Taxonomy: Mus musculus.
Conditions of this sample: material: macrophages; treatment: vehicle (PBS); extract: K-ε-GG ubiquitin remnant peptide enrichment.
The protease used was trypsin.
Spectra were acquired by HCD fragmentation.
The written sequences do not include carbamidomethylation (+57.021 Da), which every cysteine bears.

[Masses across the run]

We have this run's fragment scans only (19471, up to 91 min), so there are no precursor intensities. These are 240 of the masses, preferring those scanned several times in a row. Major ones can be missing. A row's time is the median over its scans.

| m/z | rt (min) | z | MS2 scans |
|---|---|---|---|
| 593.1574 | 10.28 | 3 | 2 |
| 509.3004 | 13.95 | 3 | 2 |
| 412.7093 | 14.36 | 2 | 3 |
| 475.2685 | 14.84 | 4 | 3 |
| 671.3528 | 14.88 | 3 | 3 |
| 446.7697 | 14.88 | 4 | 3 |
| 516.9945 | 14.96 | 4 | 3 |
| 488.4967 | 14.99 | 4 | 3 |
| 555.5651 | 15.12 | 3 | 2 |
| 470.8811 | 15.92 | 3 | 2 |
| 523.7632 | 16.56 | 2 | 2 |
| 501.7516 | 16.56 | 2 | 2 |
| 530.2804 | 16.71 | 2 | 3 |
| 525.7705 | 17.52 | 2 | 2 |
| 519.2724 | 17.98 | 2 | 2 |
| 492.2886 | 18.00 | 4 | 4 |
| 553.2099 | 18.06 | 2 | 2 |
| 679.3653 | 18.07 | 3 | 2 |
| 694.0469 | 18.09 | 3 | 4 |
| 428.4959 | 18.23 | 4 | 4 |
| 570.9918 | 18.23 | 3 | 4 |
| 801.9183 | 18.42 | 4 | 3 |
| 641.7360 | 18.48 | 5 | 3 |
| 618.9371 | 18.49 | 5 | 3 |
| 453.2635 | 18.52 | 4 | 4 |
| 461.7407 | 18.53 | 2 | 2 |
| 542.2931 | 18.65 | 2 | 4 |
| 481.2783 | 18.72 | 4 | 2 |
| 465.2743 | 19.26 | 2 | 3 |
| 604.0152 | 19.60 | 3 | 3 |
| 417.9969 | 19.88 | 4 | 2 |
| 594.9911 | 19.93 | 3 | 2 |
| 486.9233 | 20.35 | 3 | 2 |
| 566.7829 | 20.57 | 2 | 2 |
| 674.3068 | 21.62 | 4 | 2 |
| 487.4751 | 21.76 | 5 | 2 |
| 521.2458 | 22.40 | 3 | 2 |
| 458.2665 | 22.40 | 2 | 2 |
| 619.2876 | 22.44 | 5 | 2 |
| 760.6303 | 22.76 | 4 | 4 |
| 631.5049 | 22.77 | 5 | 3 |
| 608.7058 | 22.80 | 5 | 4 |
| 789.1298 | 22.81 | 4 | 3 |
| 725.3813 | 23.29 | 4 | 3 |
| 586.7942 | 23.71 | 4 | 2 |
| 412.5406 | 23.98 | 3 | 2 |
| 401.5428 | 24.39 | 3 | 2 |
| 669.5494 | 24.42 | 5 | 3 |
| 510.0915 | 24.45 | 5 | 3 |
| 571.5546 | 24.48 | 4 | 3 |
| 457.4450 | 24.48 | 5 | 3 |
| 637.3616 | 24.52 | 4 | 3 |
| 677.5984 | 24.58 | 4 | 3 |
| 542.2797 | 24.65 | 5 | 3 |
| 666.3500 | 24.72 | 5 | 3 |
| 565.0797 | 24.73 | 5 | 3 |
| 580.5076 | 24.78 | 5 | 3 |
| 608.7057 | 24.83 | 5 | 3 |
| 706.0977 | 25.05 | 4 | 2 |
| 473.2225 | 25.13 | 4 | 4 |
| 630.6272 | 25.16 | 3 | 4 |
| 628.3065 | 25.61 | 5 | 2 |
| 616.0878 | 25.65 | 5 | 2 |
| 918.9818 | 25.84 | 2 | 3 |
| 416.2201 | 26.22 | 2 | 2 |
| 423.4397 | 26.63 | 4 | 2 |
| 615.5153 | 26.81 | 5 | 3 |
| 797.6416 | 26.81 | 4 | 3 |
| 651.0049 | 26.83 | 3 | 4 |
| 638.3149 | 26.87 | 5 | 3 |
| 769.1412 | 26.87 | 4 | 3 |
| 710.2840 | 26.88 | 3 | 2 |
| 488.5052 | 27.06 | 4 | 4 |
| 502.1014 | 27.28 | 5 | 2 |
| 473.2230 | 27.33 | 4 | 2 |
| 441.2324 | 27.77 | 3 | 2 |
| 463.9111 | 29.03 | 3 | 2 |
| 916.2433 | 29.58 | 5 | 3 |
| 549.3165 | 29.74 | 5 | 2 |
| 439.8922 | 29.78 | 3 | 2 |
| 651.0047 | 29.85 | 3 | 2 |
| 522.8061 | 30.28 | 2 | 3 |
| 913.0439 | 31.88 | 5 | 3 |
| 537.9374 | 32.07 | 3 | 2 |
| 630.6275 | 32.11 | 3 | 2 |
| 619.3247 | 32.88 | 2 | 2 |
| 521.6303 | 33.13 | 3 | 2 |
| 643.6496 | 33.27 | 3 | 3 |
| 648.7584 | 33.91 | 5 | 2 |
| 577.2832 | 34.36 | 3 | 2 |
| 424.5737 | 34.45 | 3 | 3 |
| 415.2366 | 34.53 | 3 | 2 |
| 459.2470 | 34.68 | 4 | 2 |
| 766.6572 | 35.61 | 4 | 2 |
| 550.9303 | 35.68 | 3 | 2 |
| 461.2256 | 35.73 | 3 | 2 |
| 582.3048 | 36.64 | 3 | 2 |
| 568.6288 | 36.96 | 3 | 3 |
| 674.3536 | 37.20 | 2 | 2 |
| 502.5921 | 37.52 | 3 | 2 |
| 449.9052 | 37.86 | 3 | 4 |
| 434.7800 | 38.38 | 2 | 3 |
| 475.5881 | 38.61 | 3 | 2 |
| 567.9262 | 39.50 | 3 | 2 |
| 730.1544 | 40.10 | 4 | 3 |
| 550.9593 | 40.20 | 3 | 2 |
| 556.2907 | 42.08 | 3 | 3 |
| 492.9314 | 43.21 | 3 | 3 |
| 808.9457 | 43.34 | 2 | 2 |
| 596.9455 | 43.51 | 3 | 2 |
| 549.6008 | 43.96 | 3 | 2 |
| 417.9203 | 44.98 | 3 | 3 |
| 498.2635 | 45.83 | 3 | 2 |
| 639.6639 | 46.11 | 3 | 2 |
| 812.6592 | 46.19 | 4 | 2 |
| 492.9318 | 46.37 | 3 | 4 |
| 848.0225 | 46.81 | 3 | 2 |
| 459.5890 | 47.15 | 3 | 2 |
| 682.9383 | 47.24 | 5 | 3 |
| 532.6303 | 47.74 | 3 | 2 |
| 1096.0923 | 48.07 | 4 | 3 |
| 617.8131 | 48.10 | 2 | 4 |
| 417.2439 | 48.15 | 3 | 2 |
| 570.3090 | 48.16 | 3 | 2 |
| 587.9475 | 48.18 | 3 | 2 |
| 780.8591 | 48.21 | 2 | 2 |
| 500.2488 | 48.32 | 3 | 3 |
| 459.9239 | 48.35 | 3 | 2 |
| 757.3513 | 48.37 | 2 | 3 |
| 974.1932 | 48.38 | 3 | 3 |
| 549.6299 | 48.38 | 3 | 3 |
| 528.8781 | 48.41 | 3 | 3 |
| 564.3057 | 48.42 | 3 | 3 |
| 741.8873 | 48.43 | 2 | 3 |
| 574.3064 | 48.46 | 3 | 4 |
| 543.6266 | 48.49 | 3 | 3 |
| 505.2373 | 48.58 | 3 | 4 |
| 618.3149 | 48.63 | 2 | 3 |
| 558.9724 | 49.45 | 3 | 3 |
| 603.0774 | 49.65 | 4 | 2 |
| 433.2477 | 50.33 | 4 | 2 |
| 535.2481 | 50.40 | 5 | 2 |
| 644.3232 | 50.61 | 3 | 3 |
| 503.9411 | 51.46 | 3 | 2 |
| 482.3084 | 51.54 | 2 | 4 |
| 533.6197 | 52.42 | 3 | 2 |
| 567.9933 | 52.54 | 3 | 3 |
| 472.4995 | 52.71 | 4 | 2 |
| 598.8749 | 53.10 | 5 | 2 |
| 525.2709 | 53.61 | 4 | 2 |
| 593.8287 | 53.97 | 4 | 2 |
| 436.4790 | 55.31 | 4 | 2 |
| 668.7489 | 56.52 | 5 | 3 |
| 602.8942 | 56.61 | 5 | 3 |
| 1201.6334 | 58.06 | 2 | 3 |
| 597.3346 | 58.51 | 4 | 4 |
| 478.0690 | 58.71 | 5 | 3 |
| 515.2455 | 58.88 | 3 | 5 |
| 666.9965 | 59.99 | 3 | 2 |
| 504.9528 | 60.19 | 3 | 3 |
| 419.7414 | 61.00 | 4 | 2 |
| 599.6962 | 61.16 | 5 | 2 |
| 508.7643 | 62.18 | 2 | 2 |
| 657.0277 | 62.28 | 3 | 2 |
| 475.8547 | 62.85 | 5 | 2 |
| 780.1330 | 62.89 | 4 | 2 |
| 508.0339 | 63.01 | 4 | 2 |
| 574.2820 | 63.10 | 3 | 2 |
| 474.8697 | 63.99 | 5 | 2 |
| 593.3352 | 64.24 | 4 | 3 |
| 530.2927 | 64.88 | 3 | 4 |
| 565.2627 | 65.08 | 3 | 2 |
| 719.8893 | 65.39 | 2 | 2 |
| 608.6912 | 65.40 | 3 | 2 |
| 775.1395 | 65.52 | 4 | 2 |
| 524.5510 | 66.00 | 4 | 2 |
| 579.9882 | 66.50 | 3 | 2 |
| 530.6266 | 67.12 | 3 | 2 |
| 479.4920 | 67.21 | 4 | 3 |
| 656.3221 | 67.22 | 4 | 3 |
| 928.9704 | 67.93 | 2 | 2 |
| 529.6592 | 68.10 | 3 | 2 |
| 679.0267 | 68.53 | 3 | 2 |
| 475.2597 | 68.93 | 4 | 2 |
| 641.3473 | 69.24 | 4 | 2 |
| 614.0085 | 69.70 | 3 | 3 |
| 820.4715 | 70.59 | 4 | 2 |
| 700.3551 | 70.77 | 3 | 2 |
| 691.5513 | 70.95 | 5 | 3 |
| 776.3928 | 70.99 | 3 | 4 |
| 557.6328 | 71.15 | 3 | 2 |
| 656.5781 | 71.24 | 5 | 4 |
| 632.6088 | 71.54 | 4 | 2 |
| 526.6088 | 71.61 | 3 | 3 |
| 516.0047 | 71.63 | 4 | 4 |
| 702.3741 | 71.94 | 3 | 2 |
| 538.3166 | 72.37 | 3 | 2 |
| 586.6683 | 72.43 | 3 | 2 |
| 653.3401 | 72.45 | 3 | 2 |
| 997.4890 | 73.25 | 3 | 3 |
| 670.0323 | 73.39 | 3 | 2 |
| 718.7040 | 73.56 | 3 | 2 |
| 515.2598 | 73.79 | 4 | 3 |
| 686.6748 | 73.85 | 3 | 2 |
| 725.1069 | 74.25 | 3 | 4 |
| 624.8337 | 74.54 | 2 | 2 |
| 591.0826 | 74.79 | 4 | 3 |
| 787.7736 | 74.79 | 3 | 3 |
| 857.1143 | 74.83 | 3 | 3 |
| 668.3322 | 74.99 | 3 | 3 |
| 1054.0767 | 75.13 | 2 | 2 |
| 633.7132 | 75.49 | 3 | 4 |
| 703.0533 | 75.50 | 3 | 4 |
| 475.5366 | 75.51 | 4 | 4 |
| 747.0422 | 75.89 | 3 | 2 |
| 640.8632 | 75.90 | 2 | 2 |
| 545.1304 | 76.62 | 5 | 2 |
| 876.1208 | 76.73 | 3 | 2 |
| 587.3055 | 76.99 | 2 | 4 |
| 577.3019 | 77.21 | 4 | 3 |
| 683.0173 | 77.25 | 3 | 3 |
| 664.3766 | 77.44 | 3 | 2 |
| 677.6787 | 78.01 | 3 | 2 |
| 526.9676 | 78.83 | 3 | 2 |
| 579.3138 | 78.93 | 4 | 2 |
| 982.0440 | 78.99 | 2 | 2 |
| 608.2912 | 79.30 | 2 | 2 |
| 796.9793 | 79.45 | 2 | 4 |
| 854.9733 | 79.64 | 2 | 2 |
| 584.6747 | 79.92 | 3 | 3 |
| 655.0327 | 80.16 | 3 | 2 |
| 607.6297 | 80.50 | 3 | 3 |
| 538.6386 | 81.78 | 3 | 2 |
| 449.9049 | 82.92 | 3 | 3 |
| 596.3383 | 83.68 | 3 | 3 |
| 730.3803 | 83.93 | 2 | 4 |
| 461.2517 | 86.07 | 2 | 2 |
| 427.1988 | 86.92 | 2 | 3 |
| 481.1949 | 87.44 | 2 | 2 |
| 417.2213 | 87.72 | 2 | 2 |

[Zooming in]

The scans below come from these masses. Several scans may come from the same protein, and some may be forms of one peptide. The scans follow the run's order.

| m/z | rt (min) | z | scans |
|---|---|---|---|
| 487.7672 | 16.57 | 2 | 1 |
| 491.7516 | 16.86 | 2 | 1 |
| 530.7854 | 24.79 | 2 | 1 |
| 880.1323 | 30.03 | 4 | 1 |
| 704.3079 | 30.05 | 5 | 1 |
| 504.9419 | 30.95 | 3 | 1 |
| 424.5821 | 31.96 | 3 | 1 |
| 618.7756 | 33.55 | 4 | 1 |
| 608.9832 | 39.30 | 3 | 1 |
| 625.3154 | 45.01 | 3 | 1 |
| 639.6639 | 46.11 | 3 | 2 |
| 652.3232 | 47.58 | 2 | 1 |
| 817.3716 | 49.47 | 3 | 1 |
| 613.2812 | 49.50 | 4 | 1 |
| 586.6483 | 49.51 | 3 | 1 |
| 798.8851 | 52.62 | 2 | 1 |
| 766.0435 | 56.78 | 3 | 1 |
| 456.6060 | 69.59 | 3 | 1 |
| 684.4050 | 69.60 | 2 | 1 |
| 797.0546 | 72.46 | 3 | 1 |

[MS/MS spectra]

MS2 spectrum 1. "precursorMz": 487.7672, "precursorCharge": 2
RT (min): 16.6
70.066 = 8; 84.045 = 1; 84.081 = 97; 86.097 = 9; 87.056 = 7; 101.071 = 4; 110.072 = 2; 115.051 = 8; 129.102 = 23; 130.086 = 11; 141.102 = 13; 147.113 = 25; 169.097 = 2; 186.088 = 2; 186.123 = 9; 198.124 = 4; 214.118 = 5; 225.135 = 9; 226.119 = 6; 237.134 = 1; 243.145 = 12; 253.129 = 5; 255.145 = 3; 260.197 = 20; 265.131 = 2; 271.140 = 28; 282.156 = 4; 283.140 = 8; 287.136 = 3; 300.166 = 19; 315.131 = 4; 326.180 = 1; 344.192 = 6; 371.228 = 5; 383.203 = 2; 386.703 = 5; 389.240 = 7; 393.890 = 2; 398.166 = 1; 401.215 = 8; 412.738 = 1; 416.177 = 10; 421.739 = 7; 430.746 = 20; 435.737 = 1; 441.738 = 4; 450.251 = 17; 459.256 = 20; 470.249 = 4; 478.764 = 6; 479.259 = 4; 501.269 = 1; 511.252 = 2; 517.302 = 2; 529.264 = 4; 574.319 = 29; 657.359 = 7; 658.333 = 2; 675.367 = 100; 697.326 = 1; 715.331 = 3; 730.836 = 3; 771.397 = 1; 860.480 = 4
Top candidate: GK(gg)TGQELK 0.99
Peak assignments: 84.045 (immonium E-H2O); 84.081 (immonium K-NH3); 86.097 (immonium L/I); 101.071 (immonium Q); 129.102 (y(1)-H2O); 130.086 (y(1)-NH3); 147.113 (y(1)); 186.088 (internal GQ); 260.197 (y(2)); 282.156 (b(2)-H2O); 283.140 (b(2)-NH3); 287.136 (internal TGQ); 300.166 (b(2)); 315.131 (internal GQE); 326.180 (internal K(gg)T-H2O); 344.192 (internal K(gg)T); 371.228 (y(3)-H2O); 383.203 (b(3)-H2O); 389.240 (y(3)); 401.215 (b(3)); 416.177 (internal TGQE); 450.251 (y(7)-H2O++); 459.256 (y(7)++); 478.764 (prec-H2O++); 517.302 (y(4)); 574.319 (y(5)); 657.359 (y(6)-H2O); 675.367 (y(6)); 697.326 (b(6)-H2O); 715.331 (b(6))

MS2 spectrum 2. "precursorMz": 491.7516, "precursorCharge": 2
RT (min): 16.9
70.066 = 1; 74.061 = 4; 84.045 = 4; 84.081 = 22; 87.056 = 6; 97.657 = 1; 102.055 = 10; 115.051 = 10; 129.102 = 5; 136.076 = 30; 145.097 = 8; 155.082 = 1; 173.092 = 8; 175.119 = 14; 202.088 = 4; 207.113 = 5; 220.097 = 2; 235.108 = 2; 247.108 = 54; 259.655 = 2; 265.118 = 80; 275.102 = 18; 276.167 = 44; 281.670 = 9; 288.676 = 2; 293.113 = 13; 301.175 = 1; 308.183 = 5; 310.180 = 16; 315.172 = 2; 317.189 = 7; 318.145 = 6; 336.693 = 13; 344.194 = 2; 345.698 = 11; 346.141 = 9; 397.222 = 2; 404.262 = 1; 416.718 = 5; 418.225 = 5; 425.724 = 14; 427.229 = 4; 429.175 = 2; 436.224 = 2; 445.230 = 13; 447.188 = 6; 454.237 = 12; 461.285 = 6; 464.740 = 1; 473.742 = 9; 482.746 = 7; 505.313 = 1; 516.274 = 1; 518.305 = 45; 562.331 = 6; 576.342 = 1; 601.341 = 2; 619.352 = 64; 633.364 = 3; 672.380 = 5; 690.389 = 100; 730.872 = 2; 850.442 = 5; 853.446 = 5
Top candidate: EYATK(gg)TR 0.99
Peak assignments: 74.061 (immonium T); 84.045 (immonium E-H2O); 102.055 (a(1)); 136.076 (immonium Y); 145.097 (internal AT-CO); 155.082 (internal AT-H2O); 173.092 (internal AT); 175.119 (y(1)); 207.113 (internal YA-CO); 235.108 (internal YA); 265.118 (a(2)); 275.102 (b(2)-H2O); 276.167 (y(2)); 293.113 (b(2)); 301.175 (y(4)-H2O++); 310.180 (y(4)++); 336.693 (y(5)-H2O++); 344.194 (internal TK(gg)); 345.698 (y(5)++); 346.141 (b(3)-H2O); 418.225 (y(6)-H2O++); 427.229 (y(6)++); 447.188 (b(4)-H2O); 482.746 (prec-H2O++); 516.274 (internal ATK(gg)T); 518.305 (y(3)); 601.341 (y(4)-H2O); 619.352 (y(4)); 672.380 (y(5)-H2O); 690.389 (y(5)); 853.446 (y(6))

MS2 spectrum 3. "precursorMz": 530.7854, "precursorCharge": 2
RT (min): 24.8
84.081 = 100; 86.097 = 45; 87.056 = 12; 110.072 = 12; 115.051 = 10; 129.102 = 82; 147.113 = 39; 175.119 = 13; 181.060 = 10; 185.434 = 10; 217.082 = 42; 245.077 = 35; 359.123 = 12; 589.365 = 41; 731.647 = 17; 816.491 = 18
Top candidate: DENLTK(gg)VK 0.85
Peak assignments: 84.081 (immonium K-NH3); 86.097 (immonium L/I); 87.056 (immonium N); 129.102 (y(1)-H2O); 147.113 (y(1)); 217.082 (a(2)); 245.077 (b(2)); 359.123 (b(3)); 589.365 (y(4)); 816.491 (y(6))

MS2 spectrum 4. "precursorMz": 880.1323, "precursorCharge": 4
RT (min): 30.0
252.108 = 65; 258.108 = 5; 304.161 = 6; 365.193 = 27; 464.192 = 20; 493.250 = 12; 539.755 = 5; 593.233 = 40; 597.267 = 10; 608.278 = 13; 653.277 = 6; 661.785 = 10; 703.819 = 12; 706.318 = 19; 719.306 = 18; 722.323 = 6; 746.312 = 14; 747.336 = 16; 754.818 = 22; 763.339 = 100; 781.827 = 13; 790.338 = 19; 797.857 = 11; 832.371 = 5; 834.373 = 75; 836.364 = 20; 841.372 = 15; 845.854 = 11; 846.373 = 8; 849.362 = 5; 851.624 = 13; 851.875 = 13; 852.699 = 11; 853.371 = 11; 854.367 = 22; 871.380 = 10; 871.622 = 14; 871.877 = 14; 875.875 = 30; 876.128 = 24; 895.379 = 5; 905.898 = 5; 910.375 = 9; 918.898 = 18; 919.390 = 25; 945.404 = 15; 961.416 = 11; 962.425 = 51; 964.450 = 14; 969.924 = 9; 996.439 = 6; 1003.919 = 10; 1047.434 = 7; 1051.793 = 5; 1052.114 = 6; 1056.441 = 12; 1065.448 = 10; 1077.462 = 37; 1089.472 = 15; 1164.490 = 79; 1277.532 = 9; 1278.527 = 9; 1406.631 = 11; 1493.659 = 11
Top candidate: NHLQDNNKNDEDAAQESTSK(gg)SDQAGLECER 0.99
Peak assignments: 252.108 (b(2)); 258.108 (internal QE); 304.161 (y(2)); 365.193 (b(3)); 464.192 (y(3)); 493.250 (b(4)); 539.755 (b(9)++); 593.233 (y(4)); 597.267 (b(10)++); 608.278 (b(5)); 653.277 (b(11)-NH3++); 661.785 (b(11)++); 703.819 (y(11)++); 706.318 (y(5)); 719.306 (b(12)++); 722.323 (b(6)); 746.312 (y(6)-NH3); 747.336 (y(12)++); 754.818 (b(13)++); 763.339 (y(6)); 781.827 (b(14)-NH3++); 790.338 (b(14)++); 797.857 (y(13)++); 832.371 (y(14)-H2O++); 834.373 (y(7)); 836.364 (b(7)); 841.372 (y(14)++); 845.854 (b(15)-NH3++); 851.624 (y(29)++++); 851.875 (y(29)++++ isotope); 852.699 (b(22)+++); 854.367 (b(15)++); 875.875 (prec-NH3++++); 876.128 (prec-NH3++++ isotope); 895.379 (b(23)+++); 905.898 (y(15)++); 910.375 (b(16)-NH3++); 918.898 (b(16)++); 945.404 (y(8)-NH3); 961.416 (y(16)-NH3++); 962.425 (y(8)); 964.450 (b(8)); 969.924 (y(16)++); 996.439 (y(17)-H2O++); 1003.919 (b(18)-H2O++); 1047.434 (b(19)-H2O++); 1056.441 (b(19)++); 1077.462 (y(9)); 1089.472 (y(28)+++); 1164.490 (y(10)); 1277.532 (y(22)++); 1278.527 (b(22)++); 1406.631 (y(11)); 1493.659 (y(12))

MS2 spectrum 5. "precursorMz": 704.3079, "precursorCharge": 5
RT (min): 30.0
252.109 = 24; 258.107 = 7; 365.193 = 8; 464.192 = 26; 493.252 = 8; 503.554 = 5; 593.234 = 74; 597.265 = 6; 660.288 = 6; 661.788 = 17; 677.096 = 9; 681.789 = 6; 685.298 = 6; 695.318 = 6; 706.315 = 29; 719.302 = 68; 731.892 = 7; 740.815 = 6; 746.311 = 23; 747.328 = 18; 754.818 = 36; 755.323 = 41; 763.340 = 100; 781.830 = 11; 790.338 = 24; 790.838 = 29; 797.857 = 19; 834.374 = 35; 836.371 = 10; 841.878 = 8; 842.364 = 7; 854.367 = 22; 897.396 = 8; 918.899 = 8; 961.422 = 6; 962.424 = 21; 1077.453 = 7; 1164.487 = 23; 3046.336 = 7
The same neutral mass as scan 4, at another charge and at about the same time. Recurring here: scan 4's y(5), y(6), y(7), y(8), y(9), y(10), y(12)++ and y(13)++.
Top candidate: NHLQDNNKNDEDAAQESTSK(gg)SDQAGLECER 0.99
Peak assignments: 252.109 (b(2)); 258.107 (internal QE); 365.193 (b(3)); 464.192 (y(3)); 493.252 (b(4)); 503.554 (b(13)+++); 593.234 (y(4)); 597.265 (b(10)++); 661.788 (b(11)++); 706.315 (y(5)); 719.302 (b(12)++); 746.311 (y(6)-NH3); 747.328 (y(12)++); 754.818 (b(13)++); 755.323 (b(13)++ isotope); 763.340 (y(6)); 781.830 (b(14)-NH3++); 790.338 (b(14)++); 790.838 (b(14)++ isotope); 797.857 (y(13)++); 834.374 (y(7)); 836.371 (b(7)); 854.367 (b(15)++); 918.899 (b(16)++); 961.422 (y(16)-NH3++); 962.424 (y(8)); 1077.453 (y(9)); 1164.487 (y(10))

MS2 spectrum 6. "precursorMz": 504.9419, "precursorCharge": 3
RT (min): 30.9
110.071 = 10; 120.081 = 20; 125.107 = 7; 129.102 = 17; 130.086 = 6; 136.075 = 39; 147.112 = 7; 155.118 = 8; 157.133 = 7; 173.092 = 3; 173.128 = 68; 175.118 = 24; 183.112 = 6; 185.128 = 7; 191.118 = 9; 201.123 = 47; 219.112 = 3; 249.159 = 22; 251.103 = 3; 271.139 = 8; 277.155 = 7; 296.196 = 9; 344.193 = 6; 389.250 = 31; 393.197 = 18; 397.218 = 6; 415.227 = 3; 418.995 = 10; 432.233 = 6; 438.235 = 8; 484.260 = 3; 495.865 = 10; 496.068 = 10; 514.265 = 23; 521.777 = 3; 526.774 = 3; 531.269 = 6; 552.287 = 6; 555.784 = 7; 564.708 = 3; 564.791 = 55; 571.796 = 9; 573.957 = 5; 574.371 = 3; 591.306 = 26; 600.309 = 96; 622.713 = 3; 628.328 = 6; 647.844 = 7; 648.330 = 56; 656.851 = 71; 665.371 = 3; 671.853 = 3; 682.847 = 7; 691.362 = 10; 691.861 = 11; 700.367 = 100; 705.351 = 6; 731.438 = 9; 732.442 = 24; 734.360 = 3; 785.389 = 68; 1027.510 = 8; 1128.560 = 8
Top candidate: LSLATK(gg)HGSDITR 0.99
Peak assignments: 110.071 (immonium H); 157.133 (internal LA-CO); 173.092 (internal AT); 173.128 (a(2)); 175.118 (y(1)); 183.112 (b(2)-H2O); 185.128 (internal LA); 201.123 (b(2)); 296.196 (b(3)-H2O); 344.193 (internal TK(gg)); 389.250 (y(3)); 393.197 (y(7)++); 397.218 (internal ATK(gg)-H2O); 415.227 (internal ATK(gg)); 438.235 (y(11)+++); 514.265 (y(8)++); 552.287 (internal ATK(gg)H); 555.784 (y(9)-H2O++); 564.791 (y(9)++); 591.306 (y(5)); 600.309 (y(10)++); 647.844 (y(11)-H2O++); 648.330 (y(6)); 656.851 (y(11)++); 691.362 (y(12)-H2O++); 691.861 (y(12)-H2O++ isotope); 700.367 (y(12)++); 785.389 (y(7))

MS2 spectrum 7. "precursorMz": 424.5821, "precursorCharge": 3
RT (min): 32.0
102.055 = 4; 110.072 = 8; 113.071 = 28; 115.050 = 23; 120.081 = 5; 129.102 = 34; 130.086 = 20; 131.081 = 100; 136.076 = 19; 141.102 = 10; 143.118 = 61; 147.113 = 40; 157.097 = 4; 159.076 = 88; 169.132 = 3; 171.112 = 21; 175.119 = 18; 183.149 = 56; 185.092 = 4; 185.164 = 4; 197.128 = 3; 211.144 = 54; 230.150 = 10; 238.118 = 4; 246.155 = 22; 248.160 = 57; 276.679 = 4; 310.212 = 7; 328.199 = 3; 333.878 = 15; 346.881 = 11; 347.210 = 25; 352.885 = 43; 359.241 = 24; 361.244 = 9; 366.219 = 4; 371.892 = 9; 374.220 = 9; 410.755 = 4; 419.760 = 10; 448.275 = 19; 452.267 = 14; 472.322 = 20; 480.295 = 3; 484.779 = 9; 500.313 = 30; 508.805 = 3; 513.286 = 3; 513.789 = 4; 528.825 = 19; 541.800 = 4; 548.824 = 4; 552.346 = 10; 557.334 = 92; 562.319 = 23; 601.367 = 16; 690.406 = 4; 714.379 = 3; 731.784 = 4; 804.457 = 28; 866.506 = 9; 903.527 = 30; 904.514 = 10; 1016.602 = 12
Top candidate: ASPLVK(gg)NSITK 0.99
Peak assignments: 129.102 (y(1)-H2O); 130.086 (y(1)-NH3); 131.081 (a(2)); 147.113 (y(1)); 157.097 (internal SP-CO); 159.076 (b(2)); 183.149 (internal PL-CO); 185.092 (internal SP); 211.144 (internal PL); 230.150 (y(2)-H2O); 238.118 (b(3)-H2O); 248.160 (y(2)); 310.212 (internal PLV); 361.244 (y(3)); 371.892 (y(9)+++); 448.275 (y(4)); 452.267 (y(7)++); 508.805 (y(8)++); 548.824 (y(9)-NH3++); 552.346 (internal PLVK(gg)); 557.334 (y(9)++); 562.319 (y(5)); 804.457 (y(6)); 903.527 (y(7)); 1016.602 (y(8))

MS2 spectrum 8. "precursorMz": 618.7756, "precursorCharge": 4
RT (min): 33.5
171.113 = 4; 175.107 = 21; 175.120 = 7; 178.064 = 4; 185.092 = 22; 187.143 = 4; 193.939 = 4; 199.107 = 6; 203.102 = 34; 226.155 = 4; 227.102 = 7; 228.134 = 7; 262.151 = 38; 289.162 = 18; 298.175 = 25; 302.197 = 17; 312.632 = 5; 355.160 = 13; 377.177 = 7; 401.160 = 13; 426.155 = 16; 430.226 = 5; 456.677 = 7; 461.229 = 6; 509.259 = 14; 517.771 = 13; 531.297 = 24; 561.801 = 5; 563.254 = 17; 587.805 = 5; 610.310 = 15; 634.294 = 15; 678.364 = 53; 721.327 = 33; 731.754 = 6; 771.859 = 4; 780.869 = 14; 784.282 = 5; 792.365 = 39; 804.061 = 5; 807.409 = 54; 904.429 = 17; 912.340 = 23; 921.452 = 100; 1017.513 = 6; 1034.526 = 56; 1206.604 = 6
Top candidate: CQHPTCQPEQTAK(gg)ASAWDSR 0.99
Peak assignments: 175.120 (y(1)); 262.151 (y(2)); 312.632 (b(5)++); 355.160 (internal QPE); 377.177 (y(3)); 426.155 (b(3)); 456.677 (b(7)++); 563.254 (y(4)); 634.294 (y(5)); 721.327 (y(6)); 771.859 (y(13)-H2O++); 780.869 (y(13)++); 784.282 (b(6)); 792.365 (y(7)); 912.340 (b(7))

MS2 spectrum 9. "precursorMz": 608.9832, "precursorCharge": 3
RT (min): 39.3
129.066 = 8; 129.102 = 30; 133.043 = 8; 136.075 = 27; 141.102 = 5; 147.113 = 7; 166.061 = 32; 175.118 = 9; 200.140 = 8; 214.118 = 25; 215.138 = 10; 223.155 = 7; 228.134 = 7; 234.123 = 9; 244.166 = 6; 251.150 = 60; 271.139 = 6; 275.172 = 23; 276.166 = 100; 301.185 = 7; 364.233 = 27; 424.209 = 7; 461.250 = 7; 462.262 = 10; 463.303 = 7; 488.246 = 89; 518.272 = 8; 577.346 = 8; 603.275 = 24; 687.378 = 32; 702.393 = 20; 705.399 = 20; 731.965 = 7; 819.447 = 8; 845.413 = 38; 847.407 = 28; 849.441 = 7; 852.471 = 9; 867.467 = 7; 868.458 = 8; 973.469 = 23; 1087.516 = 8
Top candidate: IHLVNQFQK(gg)DPDTR 0.99
Peak assignments: 175.118 (y(1)); 214.118 (internal VN); 223.155 (a(2)); 251.150 (b(2)); 276.166 (y(2)); 364.233 (b(3)); 463.303 (b(4)); 488.246 (y(4)); 518.272 (internal FQK(gg)); 577.346 (b(5)); 603.275 (y(5)); 705.399 (b(6)); 845.413 (y(6)); 852.471 (b(7)); 973.469 (y(7))

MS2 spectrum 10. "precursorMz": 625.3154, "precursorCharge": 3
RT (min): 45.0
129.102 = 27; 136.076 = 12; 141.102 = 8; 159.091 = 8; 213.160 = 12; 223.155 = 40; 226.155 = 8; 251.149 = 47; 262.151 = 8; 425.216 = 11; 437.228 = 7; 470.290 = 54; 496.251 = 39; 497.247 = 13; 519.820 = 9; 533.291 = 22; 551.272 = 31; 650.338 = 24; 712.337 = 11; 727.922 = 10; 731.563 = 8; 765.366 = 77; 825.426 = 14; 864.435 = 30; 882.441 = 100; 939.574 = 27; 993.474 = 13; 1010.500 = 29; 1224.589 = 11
Top candidate: HLWNVDVQGSK(gg)AYSR 0.99
Peak assignments: 136.076 (immonium Y); 159.091 (immonium W); 223.155 (a(2)); 251.149 (b(2)); 262.151 (y(2)); 425.216 (y(3)); 437.228 (b(3)); 496.251 (y(4)); 497.247 (y(8)-NH3++); 551.272 (b(4)); 650.338 (b(5)); 765.366 (b(6)); 825.426 (y(6)); 864.435 (b(7)); 882.441 (y(7)); 993.474 (y(8)-NH3); 1010.500 (y(8)); 1224.589 (y(10))

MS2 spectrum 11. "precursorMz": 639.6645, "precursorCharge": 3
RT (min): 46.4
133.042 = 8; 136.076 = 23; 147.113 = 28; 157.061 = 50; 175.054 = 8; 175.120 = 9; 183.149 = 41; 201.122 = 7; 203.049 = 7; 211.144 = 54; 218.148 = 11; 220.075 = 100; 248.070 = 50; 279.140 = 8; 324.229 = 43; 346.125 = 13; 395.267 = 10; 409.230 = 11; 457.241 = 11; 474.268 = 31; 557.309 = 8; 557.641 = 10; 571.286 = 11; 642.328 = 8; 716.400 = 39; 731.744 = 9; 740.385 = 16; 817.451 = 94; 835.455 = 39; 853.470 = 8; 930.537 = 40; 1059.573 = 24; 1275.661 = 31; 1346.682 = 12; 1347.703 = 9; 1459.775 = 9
Top candidate: CSPLLASEEITK(gg)QQAK 0.99
Peak assignments: 133.042 (a(1)); 147.113 (y(1)); 183.149 (internal PL-CO); 201.122 (y(2)-NH3); 211.144 (internal PL); 218.148 (y(2)); 220.075 (a(2)); 248.070 (b(2)); 324.229 (internal PLL); 346.125 (internal SEE); 395.267 (internal PLLA); 409.230 (y(6)++); 457.241 (y(4)-NH3); 474.268 (y(4)); 557.309 (y(14)+++); 557.641 (y(14)+++ isotope); 571.286 (b(5)); 642.328 (b(6)); 716.400 (y(5)); 817.451 (y(6)); 835.455 (y(14)++); 930.537 (y(7)); 1059.573 (y(8)); 1275.661 (y(10)); 1346.682 (y(11)); 1459.775 (y(12))

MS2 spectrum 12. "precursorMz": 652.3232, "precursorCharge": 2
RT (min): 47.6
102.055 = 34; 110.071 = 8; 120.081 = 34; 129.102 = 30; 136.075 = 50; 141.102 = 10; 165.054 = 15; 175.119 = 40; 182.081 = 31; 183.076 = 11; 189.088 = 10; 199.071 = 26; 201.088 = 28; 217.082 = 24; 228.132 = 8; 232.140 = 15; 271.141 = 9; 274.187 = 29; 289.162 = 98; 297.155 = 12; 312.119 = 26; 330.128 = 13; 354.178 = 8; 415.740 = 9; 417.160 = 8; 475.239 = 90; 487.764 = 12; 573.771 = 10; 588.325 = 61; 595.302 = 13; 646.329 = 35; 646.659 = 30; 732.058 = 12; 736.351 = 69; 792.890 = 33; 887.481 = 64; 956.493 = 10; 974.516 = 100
Top candidate: (ac)-ASESGK(gg)LWGGR 0.99
Peak assignments: 102.055 (immonium E); 175.119 (y(1)); 183.076 (b(2)-H2O); 189.088 (internal SE-CO); 199.071 (internal SE-H2O); 201.088 (b(2)); 217.082 (internal SE); 232.140 (y(2)); 289.162 (y(3)); 312.119 (b(3)-H2O); 330.128 (b(3)); 415.740 (y(6)++); 417.160 (b(4)); 475.239 (y(4)); 487.764 (y(8)++); 588.325 (y(5)); 887.481 (y(7)); 956.493 (y(8)-H2O); 974.516 (y(8))

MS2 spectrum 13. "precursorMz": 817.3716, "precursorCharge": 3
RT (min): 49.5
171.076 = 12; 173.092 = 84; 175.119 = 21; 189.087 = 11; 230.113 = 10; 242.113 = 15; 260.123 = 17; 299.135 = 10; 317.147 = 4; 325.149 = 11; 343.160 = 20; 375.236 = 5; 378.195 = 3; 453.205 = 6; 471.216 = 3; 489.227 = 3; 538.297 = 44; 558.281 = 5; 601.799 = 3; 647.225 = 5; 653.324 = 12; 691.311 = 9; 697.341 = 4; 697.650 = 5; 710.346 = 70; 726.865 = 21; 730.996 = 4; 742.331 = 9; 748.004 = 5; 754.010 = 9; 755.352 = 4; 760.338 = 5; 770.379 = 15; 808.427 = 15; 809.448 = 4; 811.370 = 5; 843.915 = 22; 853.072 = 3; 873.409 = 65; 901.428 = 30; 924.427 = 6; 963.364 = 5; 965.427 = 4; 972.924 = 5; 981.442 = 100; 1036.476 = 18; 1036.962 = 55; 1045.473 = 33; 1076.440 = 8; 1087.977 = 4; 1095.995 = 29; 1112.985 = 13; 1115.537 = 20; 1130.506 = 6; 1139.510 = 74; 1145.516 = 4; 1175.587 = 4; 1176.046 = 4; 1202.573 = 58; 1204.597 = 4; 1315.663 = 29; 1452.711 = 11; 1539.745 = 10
Top candidate: TASTQCDFSHLSK(gg)YGDYTVR 0.99
Peak assignments: 171.076 (internal ST-H2O); 173.092 (b(2)); 175.119 (y(1)); 189.087 (internal ST); 230.113 (internal TQ); 242.113 (b(3)-H2O); 260.123 (b(3)); 299.135 (internal STQ-H2O); 317.147 (internal STQ); 343.160 (b(4)-H2O); 375.236 (y(3)); 471.216 (b(5)-H2O); 489.227 (b(5)); 538.297 (y(4)); 558.281 (y(8)++); 601.799 (y(9)++); 653.324 (y(5)); 710.346 (y(6)); 726.865 (y(11)++); 730.996 (y(17)+++); 770.379 (y(12)++); 811.370 (prec-H2O+++); 843.915 (y(13)++); 873.409 (y(7)); 901.428 (y(14)++); 972.924 (y(15)-NH3++); 981.442 (y(15)++); 1036.476 (y(16)-H2O++); 1036.962 (y(16)-NH3++); 1045.473 (y(16)++); 1095.995 (y(17)++); 1115.537 (y(8)); 1130.506 (y(18)-H2O++); 1139.510 (y(18)++); 1202.573 (y(9)); 1315.663 (y(10)); 1452.711 (y(11)); 1539.745 (y(12))

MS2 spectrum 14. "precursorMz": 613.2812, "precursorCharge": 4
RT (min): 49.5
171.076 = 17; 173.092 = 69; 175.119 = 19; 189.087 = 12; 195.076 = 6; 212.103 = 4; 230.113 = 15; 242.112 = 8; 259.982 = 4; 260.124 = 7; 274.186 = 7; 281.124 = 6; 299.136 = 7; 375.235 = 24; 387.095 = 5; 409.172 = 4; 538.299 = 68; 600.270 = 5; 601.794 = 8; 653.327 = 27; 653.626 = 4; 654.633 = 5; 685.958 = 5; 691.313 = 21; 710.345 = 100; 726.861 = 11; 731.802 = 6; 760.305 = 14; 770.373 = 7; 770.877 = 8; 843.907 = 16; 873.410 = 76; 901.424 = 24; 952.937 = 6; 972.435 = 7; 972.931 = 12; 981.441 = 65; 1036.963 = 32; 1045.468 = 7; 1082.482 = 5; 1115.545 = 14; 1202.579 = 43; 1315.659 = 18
The same neutral mass as scan 13, at another charge and at about the same time. Recurring here: that scan's y(9)++, y(10), y(11)++, y(12)++, y(13)++, y(14)++, y(15)++ and y(16)++.
Top candidate: TASTQCDFSHLSK(gg)YGDYTVR 0.99
Peak assignments: 171.076 (internal ST-H2O); 173.092 (b(2)); 175.119 (y(1)); 189.087 (internal ST); 212.103 (internal TQ-H2O); 230.113 (internal TQ); 242.112 (b(3)-H2O); 260.124 (b(3)); 274.186 (y(2)); 375.235 (y(3)); 538.299 (y(4)); 601.794 (y(9)++); 653.327 (y(5)); 654.633 (y(15)+++); 710.345 (y(6)); 726.861 (y(11)++); 770.373 (y(12)++); 770.877 (y(12)++ isotope); 843.907 (y(13)++); 873.410 (y(7)); 901.424 (y(14)++); 972.435 (y(15)-H2O++); 972.931 (y(15)-NH3++); 981.441 (y(15)++); 1036.963 (y(16)-NH3++); 1045.468 (y(16)++); 1115.545 (y(8)); 1202.579 (y(9)); 1315.659 (y(10))

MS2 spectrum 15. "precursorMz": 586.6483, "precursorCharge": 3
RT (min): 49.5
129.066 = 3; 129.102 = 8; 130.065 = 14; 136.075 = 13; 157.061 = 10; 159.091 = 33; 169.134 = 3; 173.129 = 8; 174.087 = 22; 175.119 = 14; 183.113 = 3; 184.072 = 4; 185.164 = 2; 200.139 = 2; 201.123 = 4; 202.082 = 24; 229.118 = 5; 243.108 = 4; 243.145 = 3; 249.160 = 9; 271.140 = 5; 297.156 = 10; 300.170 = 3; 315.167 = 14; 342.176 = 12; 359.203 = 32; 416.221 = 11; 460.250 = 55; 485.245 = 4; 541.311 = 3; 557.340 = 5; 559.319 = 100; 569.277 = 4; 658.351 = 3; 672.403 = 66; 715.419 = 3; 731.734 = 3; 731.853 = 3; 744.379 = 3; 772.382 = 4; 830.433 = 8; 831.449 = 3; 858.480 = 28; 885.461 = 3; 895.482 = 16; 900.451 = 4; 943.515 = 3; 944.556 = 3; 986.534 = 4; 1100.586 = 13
Top candidate: NSITK(gg)NQWLVTPSR 0.99
Peak assignments: 159.091 (immonium W); 173.129 (internal SI-CO); 174.087 (a(2)); 175.119 (y(1)); 183.113 (internal SI-H2O); 184.072 (b(2)-H2O); 201.123 (internal SI); 202.082 (b(2)); 243.108 (internal NQ); 297.156 (b(3)-H2O); 300.170 (internal WL); 315.167 (b(3)); 342.176 (y(3)-NH3); 359.203 (y(3)); 460.250 (y(4)); 485.245 (internal K(gg)NQ); 541.311 (y(5)-H2O); 559.319 (y(5)); 658.351 (b(5)); 672.403 (y(6)); 858.480 (y(7)); 900.451 (b(7)); 986.534 (y(8)); 1100.586 (y(9))

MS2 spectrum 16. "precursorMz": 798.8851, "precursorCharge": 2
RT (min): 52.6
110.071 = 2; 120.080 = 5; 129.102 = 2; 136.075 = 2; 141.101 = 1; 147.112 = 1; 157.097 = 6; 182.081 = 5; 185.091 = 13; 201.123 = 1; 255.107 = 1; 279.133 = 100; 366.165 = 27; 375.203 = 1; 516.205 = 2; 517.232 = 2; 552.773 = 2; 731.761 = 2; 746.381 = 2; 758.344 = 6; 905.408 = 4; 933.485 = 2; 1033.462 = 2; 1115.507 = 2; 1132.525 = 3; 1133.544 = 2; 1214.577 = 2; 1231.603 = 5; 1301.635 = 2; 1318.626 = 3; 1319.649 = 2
Top candidate: NGTNEK(gg)FQVVSPY 0.99
Peak assignments: 120.080 (immonium F); 136.075 (immonium Y); 157.097 (internal SP-CO); 182.081 (y(1)); 185.091 (internal SP); 255.107 (b(3)-H2O); 279.133 (y(2)); 366.165 (y(3)); 375.203 (internal FQV); 516.205 (b(5)); 517.232 (b(8)++); 758.344 (b(6)); 905.408 (b(7)); 1033.462 (b(8)); 1115.507 (b(9)-NH3); 1132.525 (b(9)); 1214.577 (b(10)-NH3); 1231.603 (b(10)); 1318.626 (b(11))

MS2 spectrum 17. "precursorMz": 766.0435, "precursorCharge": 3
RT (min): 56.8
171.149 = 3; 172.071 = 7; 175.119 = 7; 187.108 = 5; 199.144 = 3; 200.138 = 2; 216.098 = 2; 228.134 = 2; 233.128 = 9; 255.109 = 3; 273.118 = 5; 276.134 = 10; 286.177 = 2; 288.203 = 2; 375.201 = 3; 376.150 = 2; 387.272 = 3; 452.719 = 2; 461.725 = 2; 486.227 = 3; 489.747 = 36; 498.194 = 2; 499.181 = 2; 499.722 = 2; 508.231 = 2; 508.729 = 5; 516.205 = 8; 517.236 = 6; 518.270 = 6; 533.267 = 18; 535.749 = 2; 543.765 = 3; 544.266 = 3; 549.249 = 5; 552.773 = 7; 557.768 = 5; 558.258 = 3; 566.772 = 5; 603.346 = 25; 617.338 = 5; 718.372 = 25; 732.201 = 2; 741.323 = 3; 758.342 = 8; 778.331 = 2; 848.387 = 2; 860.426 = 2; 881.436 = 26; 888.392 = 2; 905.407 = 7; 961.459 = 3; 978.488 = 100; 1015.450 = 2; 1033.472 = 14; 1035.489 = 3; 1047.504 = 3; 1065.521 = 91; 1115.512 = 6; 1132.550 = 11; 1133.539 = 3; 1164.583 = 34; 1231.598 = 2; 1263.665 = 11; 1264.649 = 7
Relative to scan 16, the neutral mass is about 699.35 Da heavier. Recurring here: that scan's b(5), b(6), b(7), b(8), b(8)++ and b(10). Moved by the same mass: scan 16's y(1) to 881.436 (y(7) here), y(2) to 978.488 (y(8) here), y(3) to 1065.521 (y(9) here).
Top candidate: NGTNEK(gg)FQVVSPYDSEVLR 0.99
Peak assignments: 171.149 (internal VV-CO); 172.071 (b(2)); 175.119 (y(1)); 187.108 (internal VS); 199.144 (internal VV); 200.138 (internal QV-CO); 216.098 (internal TN); 228.134 (internal QV); 255.109 (b(3)-H2O); 273.118 (b(3)); 276.134 (internal FQ); 286.177 (internal VVS); 288.203 (y(2)); 375.201 (internal FQV); 376.150 (internal PYD); 387.272 (y(3)); 486.227 (internal NEK(gg)); 489.747 (y(8)++); 498.194 (b(5)-H2O); 499.181 (b(5)-NH3); 508.231 (b(8)-H2O++); 508.729 (b(8)-NH3++); 516.205 (b(5)); 517.236 (b(8)++); 518.270 (internal K(gg)FQ); 533.267 (y(9)++); 557.768 (b(9)-H2O++); 558.258 (b(9)-NH3++); 566.772 (b(9)++); 603.346 (y(5)); 617.338 (internal K(gg)FQV); 718.372 (y(6)); 741.323 (b(6)-NH3); 758.342 (b(6)); 881.436 (y(7)); 888.392 (b(7)-NH3); 905.407 (b(7)); 961.459 (y(8)-NH3); 978.488 (y(8)); 1015.450 (b(8)-H2O); 1033.472 (b(8)); 1047.504 (y(9)-H2O); 1065.521 (y(9)); 1115.512 (b(9)-NH3); 1164.583 (y(10)); 1231.598 (b(10)); 1263.665 (y(11))

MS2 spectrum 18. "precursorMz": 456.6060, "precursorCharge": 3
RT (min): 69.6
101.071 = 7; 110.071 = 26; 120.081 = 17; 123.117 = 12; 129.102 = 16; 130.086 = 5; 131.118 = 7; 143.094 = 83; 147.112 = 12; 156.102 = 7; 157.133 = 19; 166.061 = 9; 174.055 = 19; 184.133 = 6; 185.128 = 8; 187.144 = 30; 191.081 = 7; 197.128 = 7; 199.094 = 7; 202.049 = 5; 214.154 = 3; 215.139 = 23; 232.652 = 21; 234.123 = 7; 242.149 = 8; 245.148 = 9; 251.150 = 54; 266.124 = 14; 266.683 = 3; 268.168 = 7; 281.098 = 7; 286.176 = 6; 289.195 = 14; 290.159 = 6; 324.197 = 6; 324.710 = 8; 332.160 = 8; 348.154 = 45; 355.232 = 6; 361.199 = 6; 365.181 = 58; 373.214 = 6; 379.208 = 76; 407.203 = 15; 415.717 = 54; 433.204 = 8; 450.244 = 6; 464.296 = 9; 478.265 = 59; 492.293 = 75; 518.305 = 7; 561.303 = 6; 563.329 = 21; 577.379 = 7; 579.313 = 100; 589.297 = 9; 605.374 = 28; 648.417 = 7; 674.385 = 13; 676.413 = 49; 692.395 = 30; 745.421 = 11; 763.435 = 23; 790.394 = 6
Top candidate: LHQLLALTLW(diox)K 0.90
Peak assignments: 101.071 (immonium Q); 110.071 (immonium H); 129.102 (y(1)-H2O); 130.086 (y(1)-NH3); 147.112 (y(1)); 157.133 (internal LA-CO); 185.128 (internal LA); 187.144 (internal LT-CO); 197.128 (internal LT-H2O); 214.154 (internal QL-CO); 215.139 (internal LT); 242.149 (internal QL); 251.150 (b(2)); 266.124 (internal HQ); 286.176 (internal ALT); 290.159 (y(4)++); 332.160 (internal LW(diox)); 348.154 (y(2)-NH3); 355.232 (internal QLL); 361.199 (b(3)-H2O); 365.181 (y(2)); 373.214 (y(6)-H2O++); 379.208 (b(3)); 433.204 (internal TLW(diox)); 464.296 (a(4)); 478.265 (y(3)); 492.293 (b(4)); 561.303 (y(4)-H2O); 577.379 (a(5)); 579.313 (y(4)); 605.374 (b(5)); 648.417 (a(6)); 674.385 (y(5)-H2O); 676.413 (b(6)); 692.395 (y(5)); 745.421 (y(6)-H2O); 763.435 (y(6))

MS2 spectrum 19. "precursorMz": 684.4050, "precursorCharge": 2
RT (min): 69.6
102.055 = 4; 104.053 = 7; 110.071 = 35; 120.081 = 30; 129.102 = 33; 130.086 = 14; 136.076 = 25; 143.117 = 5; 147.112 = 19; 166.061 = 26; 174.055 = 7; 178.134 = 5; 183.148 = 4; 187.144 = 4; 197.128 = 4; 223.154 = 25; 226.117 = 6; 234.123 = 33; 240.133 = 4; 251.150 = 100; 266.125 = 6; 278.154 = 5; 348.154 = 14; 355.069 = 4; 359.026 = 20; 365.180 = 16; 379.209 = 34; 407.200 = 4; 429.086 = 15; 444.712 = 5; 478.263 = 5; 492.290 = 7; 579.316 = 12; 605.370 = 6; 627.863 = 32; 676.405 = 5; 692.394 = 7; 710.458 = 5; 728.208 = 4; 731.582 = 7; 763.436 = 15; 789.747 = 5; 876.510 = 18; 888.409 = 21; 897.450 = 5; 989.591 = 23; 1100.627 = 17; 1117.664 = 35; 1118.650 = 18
Same neutral mass as scan 18, in a different charge state and at about the same time. Shared peaks include that scan's b(5), b(6), y(1), y(2), y(3), y(4), y(5) and y(6).
Top candidate: LHQLLALTLW(diox)K 0.90
Peak assignments: 110.071 (immonium H); 129.102 (y(1)-H2O); 130.086 (y(1)-NH3); 147.112 (y(1)); 223.154 (a(2)); 251.150 (b(2)); 266.125 (internal HQ); 348.154 (y(2)-NH3); 365.180 (y(2)); 379.209 (b(3)); 478.263 (y(3)); 492.290 (b(4)); 579.316 (y(4)); 605.370 (b(5)); 627.863 (y(10)++); 676.405 (b(6)); 692.394 (y(5)); 763.436 (y(6)); 876.510 (y(7)); 989.591 (y(8)); 1100.627 (y(9)-NH3); 1117.664 (y(9))

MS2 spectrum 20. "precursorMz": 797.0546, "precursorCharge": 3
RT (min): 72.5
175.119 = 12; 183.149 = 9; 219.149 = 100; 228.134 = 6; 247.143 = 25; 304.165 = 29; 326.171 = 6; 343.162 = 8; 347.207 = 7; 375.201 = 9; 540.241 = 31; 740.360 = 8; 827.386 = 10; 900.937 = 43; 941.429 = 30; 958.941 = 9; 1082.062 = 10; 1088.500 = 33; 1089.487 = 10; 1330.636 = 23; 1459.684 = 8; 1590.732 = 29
Top candidate: FVGAVDPIMEK(gg)FNSSISYDR 0.99
Peak assignments: 175.119 (y(1)); 219.149 (a(2)); 228.134 (internal VGA); 247.143 (b(2)); 304.165 (b(3)); 326.171 (internal DPI); 343.162 (internal GAVD); 347.207 (a(4)); 375.201 (b(4)); 540.241 (y(4)); 740.360 (y(6)); 827.386 (y(7)); 900.937 (y(14)++); 941.429 (y(8)); 1088.500 (y(9)); 1330.636 (y(10)); 1459.684 (y(11)); 1590.732 (y(12))

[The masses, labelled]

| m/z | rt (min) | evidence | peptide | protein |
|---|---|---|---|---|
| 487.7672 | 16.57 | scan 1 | GK(gg)TGQELK | Ghitm |
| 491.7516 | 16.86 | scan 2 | EYATK(gg)TR | Ghitm |
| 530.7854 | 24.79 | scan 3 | DENLTK(gg)VK | Interferon alpha/beta receptor 2 (F6XX07) |
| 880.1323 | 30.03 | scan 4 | NHLQDNNKNDEDAAQESTSK(gg)SDQAGLECER | Zranb3 |
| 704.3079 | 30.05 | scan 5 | NHLQDNNKNDEDAAQESTSK(gg)SDQAGLECER | Zranb3 |
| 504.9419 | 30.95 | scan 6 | LSLATK(gg)HGSDITR | Zranb3 |
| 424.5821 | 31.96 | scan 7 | ASPLVK(gg)NSITK | Ghitm |
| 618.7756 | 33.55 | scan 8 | CQHPTCQPEQTAK(gg)ASAWDSR | Zranb3 |
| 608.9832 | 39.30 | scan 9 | IHLVNQFQK(gg)DPDTR | Zranb3 |
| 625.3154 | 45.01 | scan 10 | HLWNVDVQGSK(gg)AYSR | Asl |
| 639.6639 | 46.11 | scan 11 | CSPLLASEEITK(gg)QQAK | Zranb3 |
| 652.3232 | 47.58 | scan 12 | (ac)-ASESGK(gg)LWGGR | Asl |
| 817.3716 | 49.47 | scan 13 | TASTQCDFSHLSK(gg)YGDYTVR | Interferon alpha/beta receptor 2 (F6XX07) |
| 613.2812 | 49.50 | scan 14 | TASTQCDFSHLSK(gg)YGDYTVR | Interferon alpha/beta receptor 2 (F6XX07) |
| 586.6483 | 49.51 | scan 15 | NSITK(gg)NQWLVTPSR | Ghitm |
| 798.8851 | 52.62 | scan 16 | NGTNEK(gg)FQVVSPY | Interferon alpha/beta receptor 2 (F6XX07) |
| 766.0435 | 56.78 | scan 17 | NGTNEK(gg)FQVVSPYDSEVLR | Interferon alpha/beta receptor 2 (F6XX07) |
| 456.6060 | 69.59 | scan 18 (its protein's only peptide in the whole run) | LHQLLALTLW(diox)K | Get4 (rests on one peptide) |
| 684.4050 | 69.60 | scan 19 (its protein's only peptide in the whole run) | LHQLLALTLW(diox)K | Get4 (rests on one peptide) |
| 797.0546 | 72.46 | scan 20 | FVGAVDPIMEK(gg)FNSSISYDR | Asl |

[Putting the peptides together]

- Scans 1, 2, 7 and 15: 4 peptides of Growth hormone-inducible transmembrane protein (Ghitm, Q91VC9). These scans cover residues 25-51 and 57-64 of its 346 residues.
- Scans 3, 13, 14, 16 and 17: 4 peptides of Interferon alpha/beta receptor 2 (Gm21970, F6XX07). These scans cover residues 76-83, 289-308 and 381-399 of its 569 residues.
- Scans 4, 5, 6, 8, 9 and 11: 5 peptides of DNA annealing helicase and endonuclease ZRANB3 (Zranb3, Q6NZP1). These scans cover residues 378-391, 651-680, 805-820, 905-924 and 1052-1064 of its 1069 residues.
- Scans 10, 12 and 20: 3 peptides of Argininosuccinate lyase (Asl, Q91YI0). These scans cover residues 2-47 of its 464 residues.